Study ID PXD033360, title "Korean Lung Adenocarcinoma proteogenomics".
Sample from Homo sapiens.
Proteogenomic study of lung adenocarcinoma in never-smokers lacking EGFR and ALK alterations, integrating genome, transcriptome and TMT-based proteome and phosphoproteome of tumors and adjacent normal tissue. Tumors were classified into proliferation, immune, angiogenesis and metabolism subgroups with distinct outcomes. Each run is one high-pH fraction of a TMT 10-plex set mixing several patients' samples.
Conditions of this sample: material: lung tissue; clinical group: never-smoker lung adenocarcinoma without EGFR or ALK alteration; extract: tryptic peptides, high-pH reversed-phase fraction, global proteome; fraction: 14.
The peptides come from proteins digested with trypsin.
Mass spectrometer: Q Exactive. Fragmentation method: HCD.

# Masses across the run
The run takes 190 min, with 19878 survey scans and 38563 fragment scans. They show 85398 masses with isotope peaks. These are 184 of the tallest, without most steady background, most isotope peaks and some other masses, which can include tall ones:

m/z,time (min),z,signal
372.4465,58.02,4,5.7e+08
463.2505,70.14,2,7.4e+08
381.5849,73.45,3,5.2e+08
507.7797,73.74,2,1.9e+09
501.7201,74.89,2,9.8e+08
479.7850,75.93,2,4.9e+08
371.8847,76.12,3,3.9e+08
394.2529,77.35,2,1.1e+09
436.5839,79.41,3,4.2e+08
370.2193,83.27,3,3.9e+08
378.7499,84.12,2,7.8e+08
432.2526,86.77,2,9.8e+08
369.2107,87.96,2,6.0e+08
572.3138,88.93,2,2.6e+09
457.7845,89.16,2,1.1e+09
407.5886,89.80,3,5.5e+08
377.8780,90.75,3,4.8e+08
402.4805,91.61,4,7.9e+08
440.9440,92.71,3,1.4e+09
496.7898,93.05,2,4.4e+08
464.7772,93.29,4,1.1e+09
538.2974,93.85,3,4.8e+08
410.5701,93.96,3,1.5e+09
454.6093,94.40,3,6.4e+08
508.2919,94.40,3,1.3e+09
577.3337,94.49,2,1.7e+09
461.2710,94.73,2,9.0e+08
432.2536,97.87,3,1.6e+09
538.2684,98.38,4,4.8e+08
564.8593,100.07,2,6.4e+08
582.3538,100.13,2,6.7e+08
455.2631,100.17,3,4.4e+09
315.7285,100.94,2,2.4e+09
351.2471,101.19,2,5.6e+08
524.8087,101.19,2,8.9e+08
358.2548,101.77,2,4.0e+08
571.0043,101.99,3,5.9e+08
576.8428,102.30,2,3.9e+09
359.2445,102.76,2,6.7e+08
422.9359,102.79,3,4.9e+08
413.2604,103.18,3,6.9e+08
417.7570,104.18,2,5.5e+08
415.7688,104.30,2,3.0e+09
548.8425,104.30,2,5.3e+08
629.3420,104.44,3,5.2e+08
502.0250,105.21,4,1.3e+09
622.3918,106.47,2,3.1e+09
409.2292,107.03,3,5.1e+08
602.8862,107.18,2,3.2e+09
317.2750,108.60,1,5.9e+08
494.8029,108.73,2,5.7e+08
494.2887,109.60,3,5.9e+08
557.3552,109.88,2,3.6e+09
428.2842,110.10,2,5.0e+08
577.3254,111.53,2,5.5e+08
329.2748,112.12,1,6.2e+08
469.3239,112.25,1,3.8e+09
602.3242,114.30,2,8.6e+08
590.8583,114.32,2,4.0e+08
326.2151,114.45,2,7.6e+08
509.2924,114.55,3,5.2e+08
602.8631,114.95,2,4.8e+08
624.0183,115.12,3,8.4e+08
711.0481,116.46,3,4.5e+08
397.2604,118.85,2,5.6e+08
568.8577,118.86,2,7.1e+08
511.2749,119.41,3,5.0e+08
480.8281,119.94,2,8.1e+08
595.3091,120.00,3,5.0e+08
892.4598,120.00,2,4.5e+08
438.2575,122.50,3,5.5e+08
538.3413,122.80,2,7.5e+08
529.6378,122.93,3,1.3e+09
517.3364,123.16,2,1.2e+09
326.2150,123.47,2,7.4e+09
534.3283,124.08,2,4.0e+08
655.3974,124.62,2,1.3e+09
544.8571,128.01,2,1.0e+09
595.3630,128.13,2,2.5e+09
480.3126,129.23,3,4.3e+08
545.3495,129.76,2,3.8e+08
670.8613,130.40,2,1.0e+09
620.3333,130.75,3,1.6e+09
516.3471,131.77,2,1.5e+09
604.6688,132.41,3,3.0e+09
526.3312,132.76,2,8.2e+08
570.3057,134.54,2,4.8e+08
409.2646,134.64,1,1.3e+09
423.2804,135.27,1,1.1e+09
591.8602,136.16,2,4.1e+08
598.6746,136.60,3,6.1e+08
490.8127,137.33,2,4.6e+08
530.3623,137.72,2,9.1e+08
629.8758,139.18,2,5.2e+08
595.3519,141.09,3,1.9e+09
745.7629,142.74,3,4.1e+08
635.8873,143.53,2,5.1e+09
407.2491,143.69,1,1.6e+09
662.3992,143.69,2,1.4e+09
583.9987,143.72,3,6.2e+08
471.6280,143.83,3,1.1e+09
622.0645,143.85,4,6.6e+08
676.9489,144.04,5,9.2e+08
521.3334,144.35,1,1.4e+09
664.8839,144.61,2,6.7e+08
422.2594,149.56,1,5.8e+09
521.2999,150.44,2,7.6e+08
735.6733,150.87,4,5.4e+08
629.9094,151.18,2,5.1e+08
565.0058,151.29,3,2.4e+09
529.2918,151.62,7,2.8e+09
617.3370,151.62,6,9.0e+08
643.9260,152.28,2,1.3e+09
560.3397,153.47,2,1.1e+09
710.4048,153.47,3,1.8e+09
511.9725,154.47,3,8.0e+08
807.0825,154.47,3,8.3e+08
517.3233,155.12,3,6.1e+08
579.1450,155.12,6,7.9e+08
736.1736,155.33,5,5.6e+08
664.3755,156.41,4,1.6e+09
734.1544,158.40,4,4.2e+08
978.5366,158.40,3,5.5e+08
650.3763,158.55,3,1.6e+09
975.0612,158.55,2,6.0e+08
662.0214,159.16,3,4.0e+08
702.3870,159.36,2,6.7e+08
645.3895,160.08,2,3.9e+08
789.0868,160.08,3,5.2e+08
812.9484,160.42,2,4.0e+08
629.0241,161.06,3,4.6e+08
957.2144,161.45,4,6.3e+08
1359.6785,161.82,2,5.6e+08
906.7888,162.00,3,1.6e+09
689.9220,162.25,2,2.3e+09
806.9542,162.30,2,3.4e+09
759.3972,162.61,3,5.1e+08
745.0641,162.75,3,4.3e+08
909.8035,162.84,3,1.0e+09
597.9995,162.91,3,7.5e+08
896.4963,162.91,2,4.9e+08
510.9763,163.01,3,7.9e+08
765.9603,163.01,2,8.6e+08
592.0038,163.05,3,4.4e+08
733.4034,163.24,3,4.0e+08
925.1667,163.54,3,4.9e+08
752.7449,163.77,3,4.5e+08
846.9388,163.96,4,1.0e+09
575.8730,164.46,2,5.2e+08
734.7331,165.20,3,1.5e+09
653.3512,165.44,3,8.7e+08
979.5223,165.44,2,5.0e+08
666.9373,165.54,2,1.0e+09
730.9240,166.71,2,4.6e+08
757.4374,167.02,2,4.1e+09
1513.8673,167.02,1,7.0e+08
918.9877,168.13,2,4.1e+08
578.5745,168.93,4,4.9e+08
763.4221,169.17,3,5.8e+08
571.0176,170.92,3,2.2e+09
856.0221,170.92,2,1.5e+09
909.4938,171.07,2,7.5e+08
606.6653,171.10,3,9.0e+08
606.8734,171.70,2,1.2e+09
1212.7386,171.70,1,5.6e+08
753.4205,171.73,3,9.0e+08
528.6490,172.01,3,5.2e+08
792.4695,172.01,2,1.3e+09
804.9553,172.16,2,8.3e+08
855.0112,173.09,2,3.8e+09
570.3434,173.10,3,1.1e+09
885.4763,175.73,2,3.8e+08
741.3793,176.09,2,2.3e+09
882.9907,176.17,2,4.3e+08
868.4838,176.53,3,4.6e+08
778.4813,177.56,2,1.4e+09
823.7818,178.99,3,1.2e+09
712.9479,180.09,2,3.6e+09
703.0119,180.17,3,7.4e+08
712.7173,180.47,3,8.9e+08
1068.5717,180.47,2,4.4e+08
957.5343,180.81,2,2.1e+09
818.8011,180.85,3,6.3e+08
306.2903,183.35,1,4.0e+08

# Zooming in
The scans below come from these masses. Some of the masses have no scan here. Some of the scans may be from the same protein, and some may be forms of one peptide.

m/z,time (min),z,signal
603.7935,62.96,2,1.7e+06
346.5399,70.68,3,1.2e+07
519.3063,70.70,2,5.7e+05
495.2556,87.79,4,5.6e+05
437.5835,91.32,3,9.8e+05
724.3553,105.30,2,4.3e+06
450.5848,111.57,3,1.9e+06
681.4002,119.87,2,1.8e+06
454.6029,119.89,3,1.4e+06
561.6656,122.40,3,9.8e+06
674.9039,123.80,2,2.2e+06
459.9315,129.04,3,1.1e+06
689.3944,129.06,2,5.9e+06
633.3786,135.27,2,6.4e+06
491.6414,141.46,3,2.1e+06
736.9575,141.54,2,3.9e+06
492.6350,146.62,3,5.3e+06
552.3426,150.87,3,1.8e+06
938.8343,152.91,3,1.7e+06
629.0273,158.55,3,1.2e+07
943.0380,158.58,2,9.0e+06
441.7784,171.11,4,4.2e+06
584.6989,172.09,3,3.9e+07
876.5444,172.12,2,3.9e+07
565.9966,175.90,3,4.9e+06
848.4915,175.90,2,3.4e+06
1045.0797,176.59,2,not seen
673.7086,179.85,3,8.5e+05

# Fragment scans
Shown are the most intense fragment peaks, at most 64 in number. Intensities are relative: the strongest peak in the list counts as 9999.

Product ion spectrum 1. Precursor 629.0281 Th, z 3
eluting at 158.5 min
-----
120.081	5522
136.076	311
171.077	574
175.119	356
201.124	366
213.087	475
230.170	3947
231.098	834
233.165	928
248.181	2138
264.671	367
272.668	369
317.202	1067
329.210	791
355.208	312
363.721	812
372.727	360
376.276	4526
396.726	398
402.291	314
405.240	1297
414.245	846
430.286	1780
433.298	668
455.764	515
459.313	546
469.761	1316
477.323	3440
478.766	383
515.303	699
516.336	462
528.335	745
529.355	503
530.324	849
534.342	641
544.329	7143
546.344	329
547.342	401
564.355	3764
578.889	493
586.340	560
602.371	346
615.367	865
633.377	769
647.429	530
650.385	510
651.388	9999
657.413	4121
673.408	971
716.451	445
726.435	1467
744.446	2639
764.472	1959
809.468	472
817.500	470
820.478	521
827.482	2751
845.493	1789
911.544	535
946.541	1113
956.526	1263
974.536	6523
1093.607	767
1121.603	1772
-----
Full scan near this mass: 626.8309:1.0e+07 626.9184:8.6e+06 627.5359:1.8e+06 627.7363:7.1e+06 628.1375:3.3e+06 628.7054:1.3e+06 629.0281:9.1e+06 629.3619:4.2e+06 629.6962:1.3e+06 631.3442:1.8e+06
Potential peptides:
#1 (+229.16)-SLNLSTEFISSTK(+229.16) - secure
Matched peaks:
ion	m/z
immonium F	120.081
int. LS	201.124
int. TE-H2O	213.087
tag ion	230.170
int. TE	231.098
b1	317.202
y1	376.276
a2	402.291
b2	430.286
y2-H2O	459.313
y2	477.323
a3	516.336
b3	544.329
y3-H2O	546.344
y3	564.355
y4-H2O	633.377
y4	651.388
b4	657.413
a5	716.451
b5-H2O	726.435
b5	744.446
y5	764.472
a6	817.500
b6-H2O	827.482
b6	845.493
y6	911.544
a7	946.541
b7-H2O	956.526
b7	974.536
a8	1093.607
b8	1121.603

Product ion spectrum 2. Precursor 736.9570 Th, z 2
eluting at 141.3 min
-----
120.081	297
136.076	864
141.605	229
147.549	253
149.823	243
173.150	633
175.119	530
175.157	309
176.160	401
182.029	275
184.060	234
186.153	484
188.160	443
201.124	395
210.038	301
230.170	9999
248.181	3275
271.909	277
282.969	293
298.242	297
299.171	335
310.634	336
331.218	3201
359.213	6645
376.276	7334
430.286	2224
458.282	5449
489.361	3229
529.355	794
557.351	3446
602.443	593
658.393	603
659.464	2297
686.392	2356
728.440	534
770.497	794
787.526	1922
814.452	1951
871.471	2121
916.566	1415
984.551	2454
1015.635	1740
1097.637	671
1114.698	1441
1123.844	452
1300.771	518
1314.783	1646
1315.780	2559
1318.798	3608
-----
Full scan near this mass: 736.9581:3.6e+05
Potential peptides:
#1 (+229.16)-EVVEQGLLK(+229.16) - secure
Matched peaks:
ion	m/z
tag ion	230.170
int. QGL	299.171
a1	331.218
b1	359.213
y1	376.276
a2	430.286
b2	458.282
y2	489.361
a3	529.355
b3	557.351
y3	602.443
a4	658.393
y4	659.464
b4	686.392
precursor-NH3²⁺	728.440
y5-NH3	770.497
y5	787.526
b5	814.452
b6	871.471
y6	916.566
b7	984.551
y7	1015.635
b8	1097.637
y8	1114.698

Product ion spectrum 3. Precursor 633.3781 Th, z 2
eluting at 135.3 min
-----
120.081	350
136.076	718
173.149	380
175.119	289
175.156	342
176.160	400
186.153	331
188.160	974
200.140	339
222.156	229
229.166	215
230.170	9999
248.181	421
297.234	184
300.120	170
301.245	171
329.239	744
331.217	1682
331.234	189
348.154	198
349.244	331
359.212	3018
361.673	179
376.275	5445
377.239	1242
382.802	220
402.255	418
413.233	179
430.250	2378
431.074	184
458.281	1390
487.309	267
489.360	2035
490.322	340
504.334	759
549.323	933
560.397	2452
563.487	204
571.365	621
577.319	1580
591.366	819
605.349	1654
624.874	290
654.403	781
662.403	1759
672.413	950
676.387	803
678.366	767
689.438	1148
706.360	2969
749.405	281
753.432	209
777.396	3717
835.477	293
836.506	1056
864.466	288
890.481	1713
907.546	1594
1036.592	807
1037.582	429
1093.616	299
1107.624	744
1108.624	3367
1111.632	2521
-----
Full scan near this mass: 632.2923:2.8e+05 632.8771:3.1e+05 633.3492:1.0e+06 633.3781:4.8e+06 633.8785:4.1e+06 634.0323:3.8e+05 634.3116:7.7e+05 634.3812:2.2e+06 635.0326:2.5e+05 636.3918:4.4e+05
Potential peptides:
#1 (+229.16)-EAFEAIK(+229.16) - uncertain
#2 (+229.16)-EAFEALK(+229.16) - uncertain
Matched peaks (best match):
ion	m/z
immonium F	120.081
tag ion	230.170
a1	331.217
int. AFE	348.154
b1	359.212
y1	376.275
a2	402.255
b2	430.250
y2	489.360
a3	549.323
y3	560.397
b3	577.319
y4-NH3	672.413
a4	678.366
y4	689.438
b4	706.360
a5	749.405
b5	777.396
y5	836.506
b6	890.481
y6	907.546
Probable second peptide in the scan: (+229.16)-FLDASGAK(+229.16) [z=2] - b2 490.322, y3 504.334, y4 591.366, b3 605.349, y5 662.403, b4 676.387

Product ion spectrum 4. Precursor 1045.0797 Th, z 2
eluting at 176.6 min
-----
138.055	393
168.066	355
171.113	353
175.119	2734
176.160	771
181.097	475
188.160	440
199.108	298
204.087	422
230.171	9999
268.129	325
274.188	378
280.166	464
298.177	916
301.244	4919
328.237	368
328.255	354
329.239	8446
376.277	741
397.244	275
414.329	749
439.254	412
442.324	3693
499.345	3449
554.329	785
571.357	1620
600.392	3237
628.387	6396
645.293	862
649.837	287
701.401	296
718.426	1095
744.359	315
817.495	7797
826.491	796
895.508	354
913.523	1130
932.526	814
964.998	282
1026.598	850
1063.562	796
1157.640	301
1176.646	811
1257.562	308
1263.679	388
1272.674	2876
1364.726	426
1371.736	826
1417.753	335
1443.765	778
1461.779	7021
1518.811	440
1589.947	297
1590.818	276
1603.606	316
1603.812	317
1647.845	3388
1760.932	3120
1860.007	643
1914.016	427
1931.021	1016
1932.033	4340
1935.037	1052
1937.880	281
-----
Potential peptides:
#1 (+229.16)-VIGEPTSLMDVFPTVVR - secure
Matched peaks:
ion	m/z
int. IG	171.113
y1	175.119
int. PT-H2O	181.097
int. PT	199.108
tag ion	230.171
y2	274.188
int. PTV-H2O	280.166
int. PTV	298.177
a1	301.244
b1	329.239
int. PTVV	397.244
a2	414.329
b2	442.324
b3	499.345
y5-NH3	554.329
y5	571.357
a4	600.392
b4	628.387
int. PTSLMD	645.293
y6-NH3	701.401
y6	718.426
y7	817.495
b6	826.491
b7-H2O	895.508
b7	913.523
y8	932.526
b8	1026.598
y9	1063.562
b9	1157.640
y10	1176.646
y11	1263.679
b10	1272.674
y12	1364.726
b11	1371.736
y13-H2O	1443.765
y13	1461.779
b12	1518.811
y14	1590.818
y15	1647.845
y16	1760.932

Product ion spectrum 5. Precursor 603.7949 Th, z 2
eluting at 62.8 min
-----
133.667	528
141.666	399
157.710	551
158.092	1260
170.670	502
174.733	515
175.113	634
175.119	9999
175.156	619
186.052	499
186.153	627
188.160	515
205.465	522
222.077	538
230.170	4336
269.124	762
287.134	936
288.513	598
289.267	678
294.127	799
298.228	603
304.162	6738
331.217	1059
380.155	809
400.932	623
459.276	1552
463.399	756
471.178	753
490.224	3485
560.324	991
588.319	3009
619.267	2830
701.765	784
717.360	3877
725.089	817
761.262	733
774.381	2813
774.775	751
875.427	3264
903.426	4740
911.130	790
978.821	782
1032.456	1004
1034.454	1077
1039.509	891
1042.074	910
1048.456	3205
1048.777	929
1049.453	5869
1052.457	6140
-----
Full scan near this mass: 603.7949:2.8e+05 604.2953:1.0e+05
Potential peptides:
#1 (+229.16)-TQEEGEER - secure
Matched peaks:
ion	m/z
y1-NH3	158.092
y1	175.119
tag ion	230.170
y2-NH3	287.134
y2	304.162
b1	331.217
b2	459.276
y4	490.224
a3	560.324
b3	588.319
y5	619.267
b4	717.360
b5	774.381
a6	875.427
b6	903.426
b7	1032.456

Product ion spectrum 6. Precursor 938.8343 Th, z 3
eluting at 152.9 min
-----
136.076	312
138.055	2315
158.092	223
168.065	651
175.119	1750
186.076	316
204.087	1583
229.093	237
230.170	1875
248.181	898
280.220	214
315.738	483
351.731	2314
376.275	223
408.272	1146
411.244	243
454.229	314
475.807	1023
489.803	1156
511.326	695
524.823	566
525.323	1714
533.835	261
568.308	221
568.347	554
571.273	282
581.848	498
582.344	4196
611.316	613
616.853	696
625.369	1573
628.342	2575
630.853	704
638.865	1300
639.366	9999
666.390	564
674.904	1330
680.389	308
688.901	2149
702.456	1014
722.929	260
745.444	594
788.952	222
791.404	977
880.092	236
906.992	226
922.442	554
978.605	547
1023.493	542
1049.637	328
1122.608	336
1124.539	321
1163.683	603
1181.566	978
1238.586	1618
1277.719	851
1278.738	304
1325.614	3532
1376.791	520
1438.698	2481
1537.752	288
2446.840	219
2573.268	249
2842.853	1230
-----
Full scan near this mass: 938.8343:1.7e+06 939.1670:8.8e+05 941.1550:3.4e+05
Potential peptides:
#1 (+229.16)-K(+229.16)DLYANNVLSGGTTMYPGIADR - secure
Matched peaks:
ion	m/z
immonium Y	136.076
y1-NH3	158.092
y1	175.119
int. NN	229.093
tag ion	230.170
b2²⁺	351.731
b3²⁺	408.272
int. PGIAD	454.229
b4²⁺	489.803
b5²⁺	525.323
b6²⁺	582.344
y6-NH3	611.316
y6	628.342
b7-NH3²⁺	630.853
b7²⁺	639.366
b8-NH3²⁺	680.389
b8²⁺	688.901
b2	702.456
b9²⁺	745.444
b10²⁺	788.952
y7	791.404
y8	922.442
b4	978.605
y9	1023.493
b5	1049.637
y10	1124.539
b6	1163.683
y11	1181.566
y12	1238.586
b7	1277.719
y13	1325.614
b8	1376.791
y14	1438.698
y15	1537.752

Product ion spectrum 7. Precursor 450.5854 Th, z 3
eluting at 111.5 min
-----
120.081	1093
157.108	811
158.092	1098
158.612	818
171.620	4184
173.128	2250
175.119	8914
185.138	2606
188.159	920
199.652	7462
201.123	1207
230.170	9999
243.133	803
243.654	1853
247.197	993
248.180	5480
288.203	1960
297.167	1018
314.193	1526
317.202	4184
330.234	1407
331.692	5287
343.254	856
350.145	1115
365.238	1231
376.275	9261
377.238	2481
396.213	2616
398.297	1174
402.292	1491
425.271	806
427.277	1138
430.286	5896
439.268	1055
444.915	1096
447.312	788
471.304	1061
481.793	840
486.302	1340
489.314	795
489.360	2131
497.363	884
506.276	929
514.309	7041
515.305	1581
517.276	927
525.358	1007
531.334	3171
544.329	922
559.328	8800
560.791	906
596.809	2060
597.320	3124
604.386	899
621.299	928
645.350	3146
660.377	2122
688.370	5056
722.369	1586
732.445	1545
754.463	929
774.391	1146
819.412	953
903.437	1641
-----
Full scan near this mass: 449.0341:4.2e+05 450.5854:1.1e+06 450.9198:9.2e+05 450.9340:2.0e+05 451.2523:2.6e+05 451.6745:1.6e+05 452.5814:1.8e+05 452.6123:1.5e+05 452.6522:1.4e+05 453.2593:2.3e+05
Potential peptides:
#1 (+229.16)-SLEEMSLRR - secure
Matched peaks:
ion	m/z
y1-H2O	157.108
y1-NH3	158.092
int. SL-CO	173.128
y1	175.119
int. SL	201.123
tag ion	230.170
int. LE	243.133
y2-NH3	314.193
b1	317.202
y5²⁺	331.692
y6²⁺	396.213
a2	402.292
y3-NH3	427.277
b2	430.286
y4-NH3	514.309
y8²⁺	517.276
y4	531.334
b3	559.328
y5-NH3	645.350
a4	660.377
b4	688.370
y6-NH3	774.391
b5	819.412
y7-NH3	903.437

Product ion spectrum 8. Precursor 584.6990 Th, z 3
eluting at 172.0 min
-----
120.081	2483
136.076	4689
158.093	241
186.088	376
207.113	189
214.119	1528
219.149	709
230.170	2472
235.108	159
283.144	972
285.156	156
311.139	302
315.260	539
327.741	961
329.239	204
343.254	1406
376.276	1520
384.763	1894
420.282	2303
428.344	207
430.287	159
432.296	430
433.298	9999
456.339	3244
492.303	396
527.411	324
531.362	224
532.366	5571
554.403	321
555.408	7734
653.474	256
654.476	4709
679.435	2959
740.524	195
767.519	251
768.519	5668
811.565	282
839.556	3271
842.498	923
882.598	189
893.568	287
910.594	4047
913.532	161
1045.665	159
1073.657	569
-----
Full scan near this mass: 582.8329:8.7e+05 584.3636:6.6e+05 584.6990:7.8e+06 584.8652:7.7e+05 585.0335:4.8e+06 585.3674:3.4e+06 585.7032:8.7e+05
Potential peptides:
#1 (+229.16)-ILVVNAAYFVGK(+229.16) - secure
Matched peaks:
ion	m/z
immonium F	120.081
immonium Y	136.076
int. NA-CO	158.093
int. NA	186.088
int. AY-CO	207.113
int. VN	214.119
tag ion	230.170
int. AY	235.108
int. YF-CO	283.144
int. VNA	285.156
int. YF	311.139
a1	315.260
b1	343.254
y1	376.276
a2	428.344
y2	433.298
b2	456.339
a3	527.411
y3	532.366
b3	555.408
b4	654.476
y4	679.435
a5	740.524
b5	768.519
a6	811.565
b6	839.556
y5	842.498
a7	882.598
b7-NH3	893.568
b7	910.594
y6	913.532
a8	1045.665
b8	1073.657

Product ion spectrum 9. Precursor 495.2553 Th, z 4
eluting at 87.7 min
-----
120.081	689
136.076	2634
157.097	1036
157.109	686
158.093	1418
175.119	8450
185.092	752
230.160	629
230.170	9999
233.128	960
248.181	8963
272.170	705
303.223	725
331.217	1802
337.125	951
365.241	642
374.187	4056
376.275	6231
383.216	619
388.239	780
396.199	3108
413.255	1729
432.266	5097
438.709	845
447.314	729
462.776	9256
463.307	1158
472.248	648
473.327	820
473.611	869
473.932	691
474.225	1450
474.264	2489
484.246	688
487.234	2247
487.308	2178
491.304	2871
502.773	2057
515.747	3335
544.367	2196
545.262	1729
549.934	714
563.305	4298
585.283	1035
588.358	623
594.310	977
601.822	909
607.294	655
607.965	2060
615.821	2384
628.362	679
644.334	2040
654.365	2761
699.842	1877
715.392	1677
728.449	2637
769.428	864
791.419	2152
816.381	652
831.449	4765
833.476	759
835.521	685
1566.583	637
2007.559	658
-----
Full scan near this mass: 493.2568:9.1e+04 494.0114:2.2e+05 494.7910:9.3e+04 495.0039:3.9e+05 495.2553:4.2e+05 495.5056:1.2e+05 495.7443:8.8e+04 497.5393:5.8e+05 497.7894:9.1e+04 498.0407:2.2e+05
Potential peptides:
#1 (+229.16)-TTMLDRGPEGQAC(+57.02)RR at M+1 - secure
Matched peaks:
ion	m/z
y1-H2O	157.109
y1-NH3	158.093
y1	175.119
tag ion	230.170
a1	303.223
b1	331.217
y6²⁺	374.187
y10³⁺	396.199
b2	432.266
y7²⁺	438.709
y3-NH3	474.225
b6²⁺	474.264
y8²⁺	487.234
b7²⁺	502.773
y9²⁺	515.747
y4-NH3	545.262
b3	563.305
y10-NH3²⁺	585.283
b9²⁺	615.821
b10²⁺	644.334
b11-NH3²⁺	699.842
b5	791.419

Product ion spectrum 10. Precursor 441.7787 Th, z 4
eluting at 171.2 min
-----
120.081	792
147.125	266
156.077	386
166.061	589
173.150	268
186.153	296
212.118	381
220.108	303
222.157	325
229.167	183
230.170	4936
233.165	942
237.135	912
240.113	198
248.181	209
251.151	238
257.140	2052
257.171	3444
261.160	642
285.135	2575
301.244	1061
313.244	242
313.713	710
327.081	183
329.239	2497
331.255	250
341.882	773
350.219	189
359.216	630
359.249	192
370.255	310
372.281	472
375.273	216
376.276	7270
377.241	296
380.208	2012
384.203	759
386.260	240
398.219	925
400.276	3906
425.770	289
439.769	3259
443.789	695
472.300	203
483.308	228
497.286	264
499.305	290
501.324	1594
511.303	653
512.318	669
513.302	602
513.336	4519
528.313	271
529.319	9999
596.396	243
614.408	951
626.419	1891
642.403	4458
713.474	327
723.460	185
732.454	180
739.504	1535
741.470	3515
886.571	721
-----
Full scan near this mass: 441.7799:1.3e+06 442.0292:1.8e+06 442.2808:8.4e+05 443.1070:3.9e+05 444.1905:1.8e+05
Potential peptides:
#1 (+229.16)-VAELVHFLLHK(+229.16) - secure
Matched peaks:
ion	m/z
immonium F	120.081
tag ion	230.170
int. FL-CO	233.165
int. VH	237.135
int. LH	251.151
int. HF-CO	257.140
y2²⁺	257.171
int. FL	261.160
int. HF	285.135
a1	301.244
y3²⁺	313.713
b1	329.239
y6³⁺	341.882
int. LVH	350.219
y1-NH3	359.249
y4²⁺	370.255
a2	372.281
y1	376.276
int. VHF	384.203
int. HFL	398.219
b2	400.276
b6²⁺	439.769
y5²⁺	443.789
int. LVHF	497.286
a3	501.324
b3-H2O	511.303
y6²⁺	512.318
b7²⁺	513.302
y2	513.336
b3	529.319
a4	614.408
y3	626.419
b4	642.403
a5	713.474
b5-H2O	723.460
y4	739.504
b5	741.470
y5	886.571

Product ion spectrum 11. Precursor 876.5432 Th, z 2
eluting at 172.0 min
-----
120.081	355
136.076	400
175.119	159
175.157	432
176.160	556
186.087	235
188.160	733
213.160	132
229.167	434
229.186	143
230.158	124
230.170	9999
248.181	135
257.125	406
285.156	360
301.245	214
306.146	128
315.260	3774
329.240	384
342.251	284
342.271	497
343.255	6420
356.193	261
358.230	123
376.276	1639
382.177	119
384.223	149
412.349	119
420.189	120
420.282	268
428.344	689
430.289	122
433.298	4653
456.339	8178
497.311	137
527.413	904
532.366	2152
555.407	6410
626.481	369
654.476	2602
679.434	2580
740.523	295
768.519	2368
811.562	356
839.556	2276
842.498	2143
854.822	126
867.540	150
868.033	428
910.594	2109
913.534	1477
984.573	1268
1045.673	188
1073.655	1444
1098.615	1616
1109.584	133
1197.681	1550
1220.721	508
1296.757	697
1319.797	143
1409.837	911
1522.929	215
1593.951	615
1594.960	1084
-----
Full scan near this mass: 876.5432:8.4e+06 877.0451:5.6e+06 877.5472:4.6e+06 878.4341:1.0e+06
The same neutral mass as scan 8, in a different charge state and at about the same time. Shared peaks include scan 8's b7, b8, y1, y2, y3, y4, y5 and y6.
Potential peptides:
#1 (+229.16)-ILVVNAAYFVGK(+229.16) - secure
Matched peaks:
ion	m/z
immonium F	120.081
immonium Y	136.076
int. NA	186.087
int. LV	213.160
tag ion	230.170
int. NAA	257.125
int. VNA	285.156
int. AAY	306.146
a1	315.260
b1	343.255
int. VNAA	356.193
y1	376.276
int. AYF	382.177
int. VVNA	384.223
int. NAAY	420.189
a2	428.344
y2	433.298
b2	456.339
a3	527.413
y3	532.366
b3	555.407
a4	626.481
b4	654.476
y4	679.434
a5	740.523
b5	768.519
a6	811.562
b6	839.556
y5	842.498
precursor-H2O²⁺	867.540
precursor-NH3²⁺	868.033
b7	910.594
y6	913.534
y7	984.573
b8	1073.655
y8	1098.615
y9	1197.681
b9	1220.721
y10	1296.757
b10	1319.797
y11	1409.837

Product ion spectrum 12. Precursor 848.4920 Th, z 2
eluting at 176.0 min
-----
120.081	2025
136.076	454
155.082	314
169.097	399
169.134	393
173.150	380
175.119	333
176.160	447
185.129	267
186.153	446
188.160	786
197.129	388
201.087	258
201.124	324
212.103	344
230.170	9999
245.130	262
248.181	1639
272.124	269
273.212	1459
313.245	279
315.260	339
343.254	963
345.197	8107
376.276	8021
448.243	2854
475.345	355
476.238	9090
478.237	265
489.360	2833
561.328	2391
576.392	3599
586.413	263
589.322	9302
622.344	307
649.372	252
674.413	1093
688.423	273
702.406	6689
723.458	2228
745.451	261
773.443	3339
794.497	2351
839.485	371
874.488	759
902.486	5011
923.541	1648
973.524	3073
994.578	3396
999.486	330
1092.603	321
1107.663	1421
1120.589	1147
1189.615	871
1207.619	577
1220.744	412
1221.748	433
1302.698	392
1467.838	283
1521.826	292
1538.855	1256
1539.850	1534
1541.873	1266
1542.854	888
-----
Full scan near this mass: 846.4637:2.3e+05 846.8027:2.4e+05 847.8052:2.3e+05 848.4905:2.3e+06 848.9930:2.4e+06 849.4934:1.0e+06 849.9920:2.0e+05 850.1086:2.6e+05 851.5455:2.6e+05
Potential peptides:
#1 (+229.16)-DMLLAEAFSLK(+229.16) - secure
Matched peaks:
ion	m/z
immonium F	120.081
int. LA	185.129
int. AE	201.087
int. SL	201.124
tag ion	230.170
int. ML	245.130
int. AEA	272.124
b1	345.197
y1	376.276
a2	448.243
b2	476.238
y2	489.360
a3	561.328
y3	576.392
b3	589.322
a4	674.413
b4	702.406
y4	723.458
a5	745.451
b5	773.443
y5	794.497
precursor-H2O²⁺	839.485
a6	874.488
b6	902.486
y6	923.541
b7	973.524
y7	994.578
a8	1092.603
y8	1107.663
b8	1120.589
b9-H2O	1189.615
b9	1207.619
y9	1220.744
y9 isotope	1221.748
b10-H2O	1302.698

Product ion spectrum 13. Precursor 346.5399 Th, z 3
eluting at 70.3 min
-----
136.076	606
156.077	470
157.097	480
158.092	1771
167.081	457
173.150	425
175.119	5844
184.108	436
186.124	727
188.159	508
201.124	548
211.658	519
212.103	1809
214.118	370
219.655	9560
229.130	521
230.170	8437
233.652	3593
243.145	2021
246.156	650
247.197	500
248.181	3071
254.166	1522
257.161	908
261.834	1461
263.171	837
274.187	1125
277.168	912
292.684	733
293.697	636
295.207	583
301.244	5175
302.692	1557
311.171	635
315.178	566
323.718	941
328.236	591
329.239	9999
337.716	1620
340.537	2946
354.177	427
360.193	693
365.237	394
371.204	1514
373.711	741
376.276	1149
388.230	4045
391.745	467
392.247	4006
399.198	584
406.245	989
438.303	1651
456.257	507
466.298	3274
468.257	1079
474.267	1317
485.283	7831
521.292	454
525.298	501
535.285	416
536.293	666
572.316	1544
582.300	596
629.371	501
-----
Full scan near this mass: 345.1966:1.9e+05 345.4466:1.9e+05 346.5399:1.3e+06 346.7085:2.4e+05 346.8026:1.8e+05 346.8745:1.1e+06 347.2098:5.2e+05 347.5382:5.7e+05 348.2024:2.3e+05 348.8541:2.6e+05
Potential peptides:
#1 (+229.16)-VHSPNVR - secure
Matched peaks:
ion	m/z
y1-NH3	158.092
y1	175.119
int. PN-CO	184.108
int. NV-CO	186.124
int. PN	212.103
int. NV	214.118
tag ion	230.170
b2²⁺	233.652
y4²⁺	243.145
y2-NH3	257.161
y2	274.187
b3²⁺	277.168
a1	301.244
int. PNV	311.171
b1	329.239
precursor-H2O³⁺	340.537
y3-NH3	371.204
b5-H2O²⁺	373.711
y3	388.230
a2	438.303
b2	466.298
y4-NH3	468.257
y4	485.283
y5	572.316

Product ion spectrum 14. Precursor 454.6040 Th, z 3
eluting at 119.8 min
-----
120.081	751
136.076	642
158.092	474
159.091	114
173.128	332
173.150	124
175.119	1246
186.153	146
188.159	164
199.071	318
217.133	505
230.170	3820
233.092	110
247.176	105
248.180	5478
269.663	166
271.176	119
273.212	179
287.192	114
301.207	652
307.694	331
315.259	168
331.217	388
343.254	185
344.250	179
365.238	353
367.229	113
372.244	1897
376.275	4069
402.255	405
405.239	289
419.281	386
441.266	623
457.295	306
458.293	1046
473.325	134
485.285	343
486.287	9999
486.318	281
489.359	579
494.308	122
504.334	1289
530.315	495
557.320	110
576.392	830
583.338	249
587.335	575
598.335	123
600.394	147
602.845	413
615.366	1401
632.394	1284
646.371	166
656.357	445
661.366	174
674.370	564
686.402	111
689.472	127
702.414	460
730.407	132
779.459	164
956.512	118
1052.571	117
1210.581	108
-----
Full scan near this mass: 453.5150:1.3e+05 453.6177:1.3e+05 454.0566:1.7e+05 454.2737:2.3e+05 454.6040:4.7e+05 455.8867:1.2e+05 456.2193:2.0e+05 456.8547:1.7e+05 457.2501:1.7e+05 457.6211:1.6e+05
Potential peptides:
#1 (+229.16)-AANPFQQK(+229.16) - secure
Matched peaks:
ion	m/z
immonium F	120.081
tag ion	230.170
a1	273.212
b1	301.207
a2	344.250
b2	372.244
y1	376.275
a3	458.293
b3	486.287
y2	504.334
b4	583.338
y3-NH3	615.366
y3	632.394
a5	702.414
b5	730.407
y4	779.459

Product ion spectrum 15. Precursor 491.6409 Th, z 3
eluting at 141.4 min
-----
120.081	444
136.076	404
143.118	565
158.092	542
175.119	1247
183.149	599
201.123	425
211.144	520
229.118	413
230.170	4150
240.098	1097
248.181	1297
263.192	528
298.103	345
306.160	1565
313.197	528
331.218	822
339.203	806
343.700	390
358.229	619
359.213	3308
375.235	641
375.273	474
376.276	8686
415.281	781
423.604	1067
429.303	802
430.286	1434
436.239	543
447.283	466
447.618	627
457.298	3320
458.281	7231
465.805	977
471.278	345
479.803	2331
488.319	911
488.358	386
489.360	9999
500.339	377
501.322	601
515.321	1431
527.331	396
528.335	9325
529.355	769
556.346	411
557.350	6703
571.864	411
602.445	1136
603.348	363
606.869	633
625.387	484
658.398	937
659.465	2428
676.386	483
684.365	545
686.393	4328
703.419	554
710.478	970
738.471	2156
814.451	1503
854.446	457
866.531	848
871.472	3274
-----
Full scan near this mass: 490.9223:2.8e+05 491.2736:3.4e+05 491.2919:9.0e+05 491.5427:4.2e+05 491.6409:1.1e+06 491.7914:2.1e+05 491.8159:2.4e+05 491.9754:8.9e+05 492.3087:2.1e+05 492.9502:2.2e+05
Same neutral mass as scan 2, at another charge and at about the same time. Shared peaks include that scan's b3, b4, b5, b6, y1, y2, y3 and y4.
Potential peptides:
#1 (+229.16)-EVVEQGLLK(+229.16) - secure
Matched peaks:
ion	m/z
int. VE-CO	201.123
int. VE	229.118
tag ion	230.170
a1	331.218
b1	359.213
y1	376.276
a2	430.286
b2	458.281
y2	489.360
a3	529.355
b3	557.350
y3	602.445
a4	658.398
y4	659.465
b4	686.393
b5	814.451
b6-NH3	854.446
b6	871.472

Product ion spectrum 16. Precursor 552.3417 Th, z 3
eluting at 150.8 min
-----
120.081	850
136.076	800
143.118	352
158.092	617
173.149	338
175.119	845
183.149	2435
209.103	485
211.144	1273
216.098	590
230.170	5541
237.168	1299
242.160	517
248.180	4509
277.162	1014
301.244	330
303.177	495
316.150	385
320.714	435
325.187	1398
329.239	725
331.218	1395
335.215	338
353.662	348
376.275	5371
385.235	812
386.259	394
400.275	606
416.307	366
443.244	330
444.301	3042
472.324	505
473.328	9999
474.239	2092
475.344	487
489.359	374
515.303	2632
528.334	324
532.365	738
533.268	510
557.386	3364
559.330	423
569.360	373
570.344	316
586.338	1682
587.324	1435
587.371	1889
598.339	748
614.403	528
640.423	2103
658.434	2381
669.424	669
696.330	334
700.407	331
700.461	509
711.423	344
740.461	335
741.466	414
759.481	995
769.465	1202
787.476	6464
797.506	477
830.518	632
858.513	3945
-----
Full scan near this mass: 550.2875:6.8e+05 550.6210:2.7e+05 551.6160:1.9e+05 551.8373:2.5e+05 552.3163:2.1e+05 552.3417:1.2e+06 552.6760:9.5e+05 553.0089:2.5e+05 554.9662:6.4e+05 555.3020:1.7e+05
Potential peptides:
#1 (+229.16)-TLLTEAPLNPK(+229.16) - secure
Matched peaks:
ion	m/z
int. PL-CO	183.149
int. PL	211.144
tag ion	230.170
y2²⁺	237.168
int. PLN	325.187
b1	331.218
y1	376.275
a2	416.307
b2	444.301
y2	473.328
b3	557.386
y3-H2O	569.360
y3-NH3	570.344
y3	587.371
b4-H2O	640.423
b4	658.434
y4	700.461
a5	759.481
b5-H2O	769.465
b5	787.476
y5	797.506
a6	830.518
b6	858.513

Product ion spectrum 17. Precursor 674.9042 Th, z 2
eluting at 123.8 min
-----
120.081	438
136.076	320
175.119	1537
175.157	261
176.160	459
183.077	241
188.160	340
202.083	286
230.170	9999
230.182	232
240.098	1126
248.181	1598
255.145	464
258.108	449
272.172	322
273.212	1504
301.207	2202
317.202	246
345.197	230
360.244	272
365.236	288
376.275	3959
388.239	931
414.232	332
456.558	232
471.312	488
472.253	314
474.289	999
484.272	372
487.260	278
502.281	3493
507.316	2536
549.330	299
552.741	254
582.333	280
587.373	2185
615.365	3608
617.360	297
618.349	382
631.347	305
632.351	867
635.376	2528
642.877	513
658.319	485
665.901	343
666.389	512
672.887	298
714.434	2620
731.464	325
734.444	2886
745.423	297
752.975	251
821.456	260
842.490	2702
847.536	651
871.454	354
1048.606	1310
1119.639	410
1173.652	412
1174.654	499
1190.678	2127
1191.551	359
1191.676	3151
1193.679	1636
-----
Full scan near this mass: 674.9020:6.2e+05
Potential peptides:
#1 (+229.16)-ASNIVQMK(+229.16) - secure
Matched peaks:
ion	m/z
int. SN	202.083
tag ion	230.170
a1	273.212
b1	301.207
a2	360.244
y1	376.275
b2	388.239
int. SNIV	414.232
a3	474.289
b3-H2O	484.272
b3	502.281
y2	507.316
a4	587.373
b4	615.365
y3-H2O	617.360
y3-NH3	618.349
y3	635.376
precursor-H2O²⁺	665.901
precursor-NH3²⁺	666.389
b5	714.434
y4	734.444
b6	842.490
y7	1048.606

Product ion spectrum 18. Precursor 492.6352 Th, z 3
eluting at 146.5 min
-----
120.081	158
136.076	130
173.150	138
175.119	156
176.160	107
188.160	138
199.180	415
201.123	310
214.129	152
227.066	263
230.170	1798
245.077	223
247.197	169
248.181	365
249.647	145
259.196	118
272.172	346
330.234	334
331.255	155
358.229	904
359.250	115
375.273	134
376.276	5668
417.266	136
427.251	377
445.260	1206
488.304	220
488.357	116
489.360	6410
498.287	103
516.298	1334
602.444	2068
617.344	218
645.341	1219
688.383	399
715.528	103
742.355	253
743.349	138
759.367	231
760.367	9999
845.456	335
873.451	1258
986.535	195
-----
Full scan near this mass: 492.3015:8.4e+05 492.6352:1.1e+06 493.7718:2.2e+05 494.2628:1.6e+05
Potential peptides:
#1 (+229.16)-QSAEDILLK(+229.16) at M+1 - secure
Matched peaks:
ion	m/z
int. ED-H2O	227.066
tag ion	230.170
int. ED	245.077
a1	330.234
b1	358.229
y1-NH3	359.250
y1	376.276
a2	417.266
b2-H2O	427.251
b2	445.260
a3	488.304
y2	489.360
b3-H2O	498.287
b3	516.298
y3	602.444
a4	617.344
b4	645.341
y4	715.528
b5-H2O	742.355
b5	760.367
a6	845.456
b6	873.451
b7	986.535

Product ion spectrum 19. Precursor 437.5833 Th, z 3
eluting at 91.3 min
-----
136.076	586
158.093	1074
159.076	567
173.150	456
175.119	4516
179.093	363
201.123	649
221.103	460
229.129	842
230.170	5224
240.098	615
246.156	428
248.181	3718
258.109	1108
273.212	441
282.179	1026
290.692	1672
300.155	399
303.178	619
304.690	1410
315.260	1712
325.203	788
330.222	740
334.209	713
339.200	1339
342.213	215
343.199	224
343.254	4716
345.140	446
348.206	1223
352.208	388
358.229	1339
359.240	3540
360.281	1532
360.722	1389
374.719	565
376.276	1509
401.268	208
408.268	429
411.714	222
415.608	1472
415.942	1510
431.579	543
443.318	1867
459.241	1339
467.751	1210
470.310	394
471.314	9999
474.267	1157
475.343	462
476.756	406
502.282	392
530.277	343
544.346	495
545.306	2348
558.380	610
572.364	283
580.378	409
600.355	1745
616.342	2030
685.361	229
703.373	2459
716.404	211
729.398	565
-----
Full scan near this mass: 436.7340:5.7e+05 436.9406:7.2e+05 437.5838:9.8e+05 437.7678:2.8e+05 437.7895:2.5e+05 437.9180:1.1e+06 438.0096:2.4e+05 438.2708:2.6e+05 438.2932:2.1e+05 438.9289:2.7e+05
Potential peptides:
#1 (+229.16)-LQHSAADIAR - secure
Matched peaks:
ion	m/z
y1-NH3	158.093
int. SA	159.076
y1	175.119
y2-NH3	229.129
tag ion	230.170
y2	246.156
int. AAD	258.109
int. ADI	300.155
b3²⁺	304.690
a1	315.260
b4-H2O²⁺	339.200
y3-NH3	342.213
b1	343.254
int. SAAD	345.140
b4²⁺	348.206
y3	359.240
b5-H2O²⁺	374.719
y8-H2O²⁺	411.714
precursor-H2O³⁺	431.579
a2	443.318
b7-H2O²⁺	467.751
b2	471.314
y4	474.267
b7²⁺	476.756
y5	545.306
a3	580.378
y6	616.342
y7-H2O	685.361
y7	703.373

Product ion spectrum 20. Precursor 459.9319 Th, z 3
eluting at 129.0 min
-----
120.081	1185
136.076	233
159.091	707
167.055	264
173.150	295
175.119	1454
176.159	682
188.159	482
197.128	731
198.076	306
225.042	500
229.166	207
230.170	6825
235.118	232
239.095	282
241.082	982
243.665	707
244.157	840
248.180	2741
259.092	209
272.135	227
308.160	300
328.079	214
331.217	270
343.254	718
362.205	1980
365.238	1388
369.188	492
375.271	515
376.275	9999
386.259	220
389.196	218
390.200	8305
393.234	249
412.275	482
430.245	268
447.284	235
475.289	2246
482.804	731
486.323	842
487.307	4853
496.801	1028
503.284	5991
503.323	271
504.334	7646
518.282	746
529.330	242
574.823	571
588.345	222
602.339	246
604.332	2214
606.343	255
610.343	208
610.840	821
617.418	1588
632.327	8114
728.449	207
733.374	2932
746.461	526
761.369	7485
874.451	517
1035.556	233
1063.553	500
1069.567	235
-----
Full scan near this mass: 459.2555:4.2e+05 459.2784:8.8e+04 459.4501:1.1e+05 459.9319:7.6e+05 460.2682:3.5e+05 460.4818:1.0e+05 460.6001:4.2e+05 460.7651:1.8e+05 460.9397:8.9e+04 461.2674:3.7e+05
Potential peptides:
#1 (+229.16)-C(+57.02)LEELQK(+229.16) - secure
Matched peaks:
ion	m/z
tag ion	230.170
int. EE-H2O	241.082
y2-NH3²⁺	244.157
int. EE	259.092
a1	362.205
y1	376.275
b1	390.200
a2	475.289
y2-H2O	486.323
y2-NH3	487.307
b2	503.284
y2	504.334
a3	604.332
y3	617.418
b3	632.327
y4-H2O	728.449
a4	733.374
y4	746.461
b4	761.369
b5	874.451

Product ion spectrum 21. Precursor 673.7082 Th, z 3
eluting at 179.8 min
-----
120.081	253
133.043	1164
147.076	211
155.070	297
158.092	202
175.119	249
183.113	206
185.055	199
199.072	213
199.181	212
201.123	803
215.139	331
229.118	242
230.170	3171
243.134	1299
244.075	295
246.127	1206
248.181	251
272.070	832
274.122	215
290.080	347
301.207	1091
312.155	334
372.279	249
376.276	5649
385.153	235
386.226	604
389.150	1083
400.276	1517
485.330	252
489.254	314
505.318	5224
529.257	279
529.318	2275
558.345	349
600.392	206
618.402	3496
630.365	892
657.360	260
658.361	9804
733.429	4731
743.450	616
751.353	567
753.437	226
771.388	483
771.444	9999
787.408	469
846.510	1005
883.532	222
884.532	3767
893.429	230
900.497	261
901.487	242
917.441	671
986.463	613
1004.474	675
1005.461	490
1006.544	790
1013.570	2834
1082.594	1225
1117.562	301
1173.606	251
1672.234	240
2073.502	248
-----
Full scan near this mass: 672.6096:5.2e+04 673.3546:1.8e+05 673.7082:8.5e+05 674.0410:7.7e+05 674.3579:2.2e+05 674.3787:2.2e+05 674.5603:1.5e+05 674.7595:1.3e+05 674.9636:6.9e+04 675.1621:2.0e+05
Potential peptides:
#1 (+229.16)-AVEELLEC(+57.02)LDLEK(+229.16) - secure
Matched peaks:
ion	m/z
immonium C(cam)	133.043
int. VE-CO	201.123
int. EL-CO	215.139
int. VE	229.118
tag ion	230.170
int. EL	243.134
int. C(+57.02)L-CO	246.127
int. EC(+57.02)-H2O	272.070
int. C(+57.02)L	274.122
int. EC(+57.02)	290.080
b1	301.207
a2	372.279
y1	376.276
int. C(+57.02)LD	389.150
b2	400.276
y2	505.318
b3	529.318
y3-H2O	600.392
y3	618.402
a4	630.365
b4	658.361
y4	733.429
a5	743.450
b5-H2O	753.437
b5	771.444
y5	846.510
b6	884.532
y6	1006.544
b7	1013.570
b8	1173.606

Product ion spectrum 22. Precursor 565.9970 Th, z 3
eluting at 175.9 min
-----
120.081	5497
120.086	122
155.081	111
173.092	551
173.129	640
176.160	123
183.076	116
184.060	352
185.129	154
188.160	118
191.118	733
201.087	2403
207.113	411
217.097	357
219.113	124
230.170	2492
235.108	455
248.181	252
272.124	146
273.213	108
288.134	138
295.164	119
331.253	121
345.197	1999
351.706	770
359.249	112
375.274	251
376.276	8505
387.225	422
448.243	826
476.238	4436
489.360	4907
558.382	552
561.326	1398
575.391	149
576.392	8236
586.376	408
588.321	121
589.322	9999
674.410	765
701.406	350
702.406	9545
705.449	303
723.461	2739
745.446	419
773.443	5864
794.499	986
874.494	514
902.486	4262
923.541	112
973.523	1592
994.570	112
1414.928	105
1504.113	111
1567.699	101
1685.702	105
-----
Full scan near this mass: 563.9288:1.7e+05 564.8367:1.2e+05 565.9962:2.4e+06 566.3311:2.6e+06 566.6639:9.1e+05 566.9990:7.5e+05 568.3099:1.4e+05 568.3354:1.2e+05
The same neutral mass as scan 12, at another charge and at about the same time. Shared peaks include scan 12's b7, y1, y2, y3, y4, y5, y6 and y7.
Potential peptides:
#1 (+229.16)-DMLLAEAFSLK(+229.16) - secure
Matched peaks:
ion	m/z
immonium F	120.081
int. AE-CO	173.092
int. AE-H2O	183.076
int. LA	185.129
int. AF-CO	191.118
int. AE	201.087
int. FS-CO	207.113
int. FS-H2O	217.097
int. AF	219.113
tag ion	230.170
int. FS	235.108
int. AEA	272.124
b1	345.197
y1-NH3	359.249
y1	376.276
a2	448.243
b2	476.238
y2	489.360
y3-H2O	558.382
a3	561.326
y3	576.392
b3	589.322
a4	674.410
b4	702.406
y4-H2O	705.449
y4	723.461
a5	745.446
b5	773.443
y5	794.499
a6	874.494
b6	902.486
y6	923.541
b7	973.523
y7	994.570

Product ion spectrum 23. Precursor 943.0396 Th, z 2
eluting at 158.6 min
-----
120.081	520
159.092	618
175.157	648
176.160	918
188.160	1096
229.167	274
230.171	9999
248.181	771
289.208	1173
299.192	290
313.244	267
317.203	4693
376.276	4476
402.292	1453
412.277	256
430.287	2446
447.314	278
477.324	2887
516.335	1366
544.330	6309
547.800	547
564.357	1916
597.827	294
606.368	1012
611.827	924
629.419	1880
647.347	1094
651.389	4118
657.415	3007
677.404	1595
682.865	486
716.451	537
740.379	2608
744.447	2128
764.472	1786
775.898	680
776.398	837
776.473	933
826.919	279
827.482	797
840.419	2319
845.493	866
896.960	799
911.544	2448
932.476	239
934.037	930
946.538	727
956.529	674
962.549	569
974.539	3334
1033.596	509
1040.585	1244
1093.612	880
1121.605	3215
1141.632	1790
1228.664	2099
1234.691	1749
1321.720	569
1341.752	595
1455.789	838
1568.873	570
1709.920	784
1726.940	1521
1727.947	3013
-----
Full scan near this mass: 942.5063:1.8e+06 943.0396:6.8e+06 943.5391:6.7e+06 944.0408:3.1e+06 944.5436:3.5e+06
Same neutral mass as scan 1, at another charge and at about the same time. Recurring here: that scan's b7, b8, y1, y2, y3, y4, y5 and y6.
Potential peptides:
#1 (+229.16)-SLNLSTEFISSTK(+229.16) - secure
Matched peaks:
ion	m/z
immonium F	120.081
tag ion	230.171
a1	289.208
b1	317.203
y1	376.276
a2	402.292
b2-H2O	412.277
b2	430.287
y2	477.324
a3	516.335
b3	544.330
y3	564.357
a4	629.419
y4	651.389
b4	657.415
a5	716.451
b5	744.447
y5	764.472
b6-H2O	827.482
b6	845.493
y6	911.544
precursor-H2O²⁺	934.037
a7	946.538
b7-H2O	956.529
b7	974.539
y7	1040.585
a8	1093.612
b8	1121.605
y8	1141.632
y9	1228.664
b9	1234.691
b10	1321.720
y10	1341.752
y11	1455.789
y12	1568.873

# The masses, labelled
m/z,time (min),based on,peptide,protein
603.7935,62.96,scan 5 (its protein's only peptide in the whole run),(+229.16)-TQEEGEER,DIABLO (rests on one peptide)
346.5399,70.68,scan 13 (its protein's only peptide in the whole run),(+229.16)-VHSPNVR,AMPD2 (rests on one peptide)
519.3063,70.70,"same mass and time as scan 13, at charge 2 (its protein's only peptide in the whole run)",(+229.16)-VHSPNVR,AMPD2 (rests on one peptide)
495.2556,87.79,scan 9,(+229.16)-TTMLDRGPEGQAC(+57.02)RR at M+1,MYO18A
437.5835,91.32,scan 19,(+229.16)-LQHSAADIAR,LAMB1
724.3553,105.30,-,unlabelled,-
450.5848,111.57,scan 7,(+229.16)-SLEEMSLRR,MYO18A
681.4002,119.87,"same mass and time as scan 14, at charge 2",(+229.16)-AANPFQQK(+229.16),TTYH3
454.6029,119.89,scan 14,(+229.16)-AANPFQQK(+229.16),TTYH3
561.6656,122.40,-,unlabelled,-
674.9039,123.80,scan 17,(+229.16)-ASNIVQMK(+229.16),PSMB2
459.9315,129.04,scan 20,(+229.16)-C(+57.02)LEELQK(+229.16),PSMB2
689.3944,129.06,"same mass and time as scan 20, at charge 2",(+229.16)-C(+57.02)LEELQK(+229.16),PSMB2
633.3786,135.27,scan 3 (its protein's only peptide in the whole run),(+229.16)-EAFEAIK(+229.16) (I or L uncertain),MYOG (or a close relative) (rests on one peptide)
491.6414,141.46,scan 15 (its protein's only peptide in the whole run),(+229.16)-EVVEQGLLK(+229.16),MYBBP1A (rests on one peptide)
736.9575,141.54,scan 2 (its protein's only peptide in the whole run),(+229.16)-EVVEQGLLK(+229.16),MYBBP1A (rests on one peptide)
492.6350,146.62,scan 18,(+229.16)-QSAEDILLK(+229.16) at M+1,LAMB1
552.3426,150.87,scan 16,(+229.16)-TLLTEAPLNPK(+229.16),ACTC1 (or a close relative)
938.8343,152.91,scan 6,(+229.16)-K(+229.16)DLYANNVLSGGTTMYPGIADR,ACTC1 (or a close relative)
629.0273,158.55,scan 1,(+229.16)-SLNLSTEFISSTK(+229.16),SERPINB5
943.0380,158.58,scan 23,(+229.16)-SLNLSTEFISSTK(+229.16),SERPINB5
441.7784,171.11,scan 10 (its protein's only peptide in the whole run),(+229.16)-VAELVHFLLHK(+229.16),MAGEA9 (rests on one peptide)
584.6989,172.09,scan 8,(+229.16)-ILVVNAAYFVGK(+229.16),SERPINB5
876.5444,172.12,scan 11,(+229.16)-ILVVNAAYFVGK(+229.16),SERPINB5
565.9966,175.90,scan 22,(+229.16)-DMLLAEAFSLK(+229.16),MYO18A
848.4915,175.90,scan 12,(+229.16)-DMLLAEAFSLK(+229.16),MYO18A
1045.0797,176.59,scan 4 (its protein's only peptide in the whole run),(+229.16)-VIGEPTSLMDVFPTVVR,ARSL (rests on one peptide)
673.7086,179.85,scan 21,(+229.16)-AVEELLEC(+57.02)LDLEK(+229.16),MYO18A

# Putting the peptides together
- Scans 1, 8, 11 and 23: 2 peptides of Serpin B5 (SERPINB5, P36952). These scans cover residues 97-109 and 159-170 of its 375 residues.
- Scans 6 and 16: 2 peptides of Actin, alpha cardiac muscle 1 (ACTC1, P68032). These scans cover residues 105-115 and 293-314 of its 377 residues. Each could also come from a close relative.
- Scans 7, 9, 12, 21 and 22: 4 peptides of Unconventional myosin-XVIIIa (MYO18A, Q92614). These scans cover residues 35-43, 238-252, 1148-1160 and 1489-1499 of its 2054 residues.
- Scans 17 and 20: 2 peptides of Proteasome subunit beta type-2 (PSMB2, P49721). These scans cover residues 22-29 and 163-169 of its 201 residues.
- Scans 18 and 19: 2 peptides of Laminin subunit beta-1 (LAMB1, P07942). These scans cover residues 1477-1485 and 1561-1570 of its 1786 residues.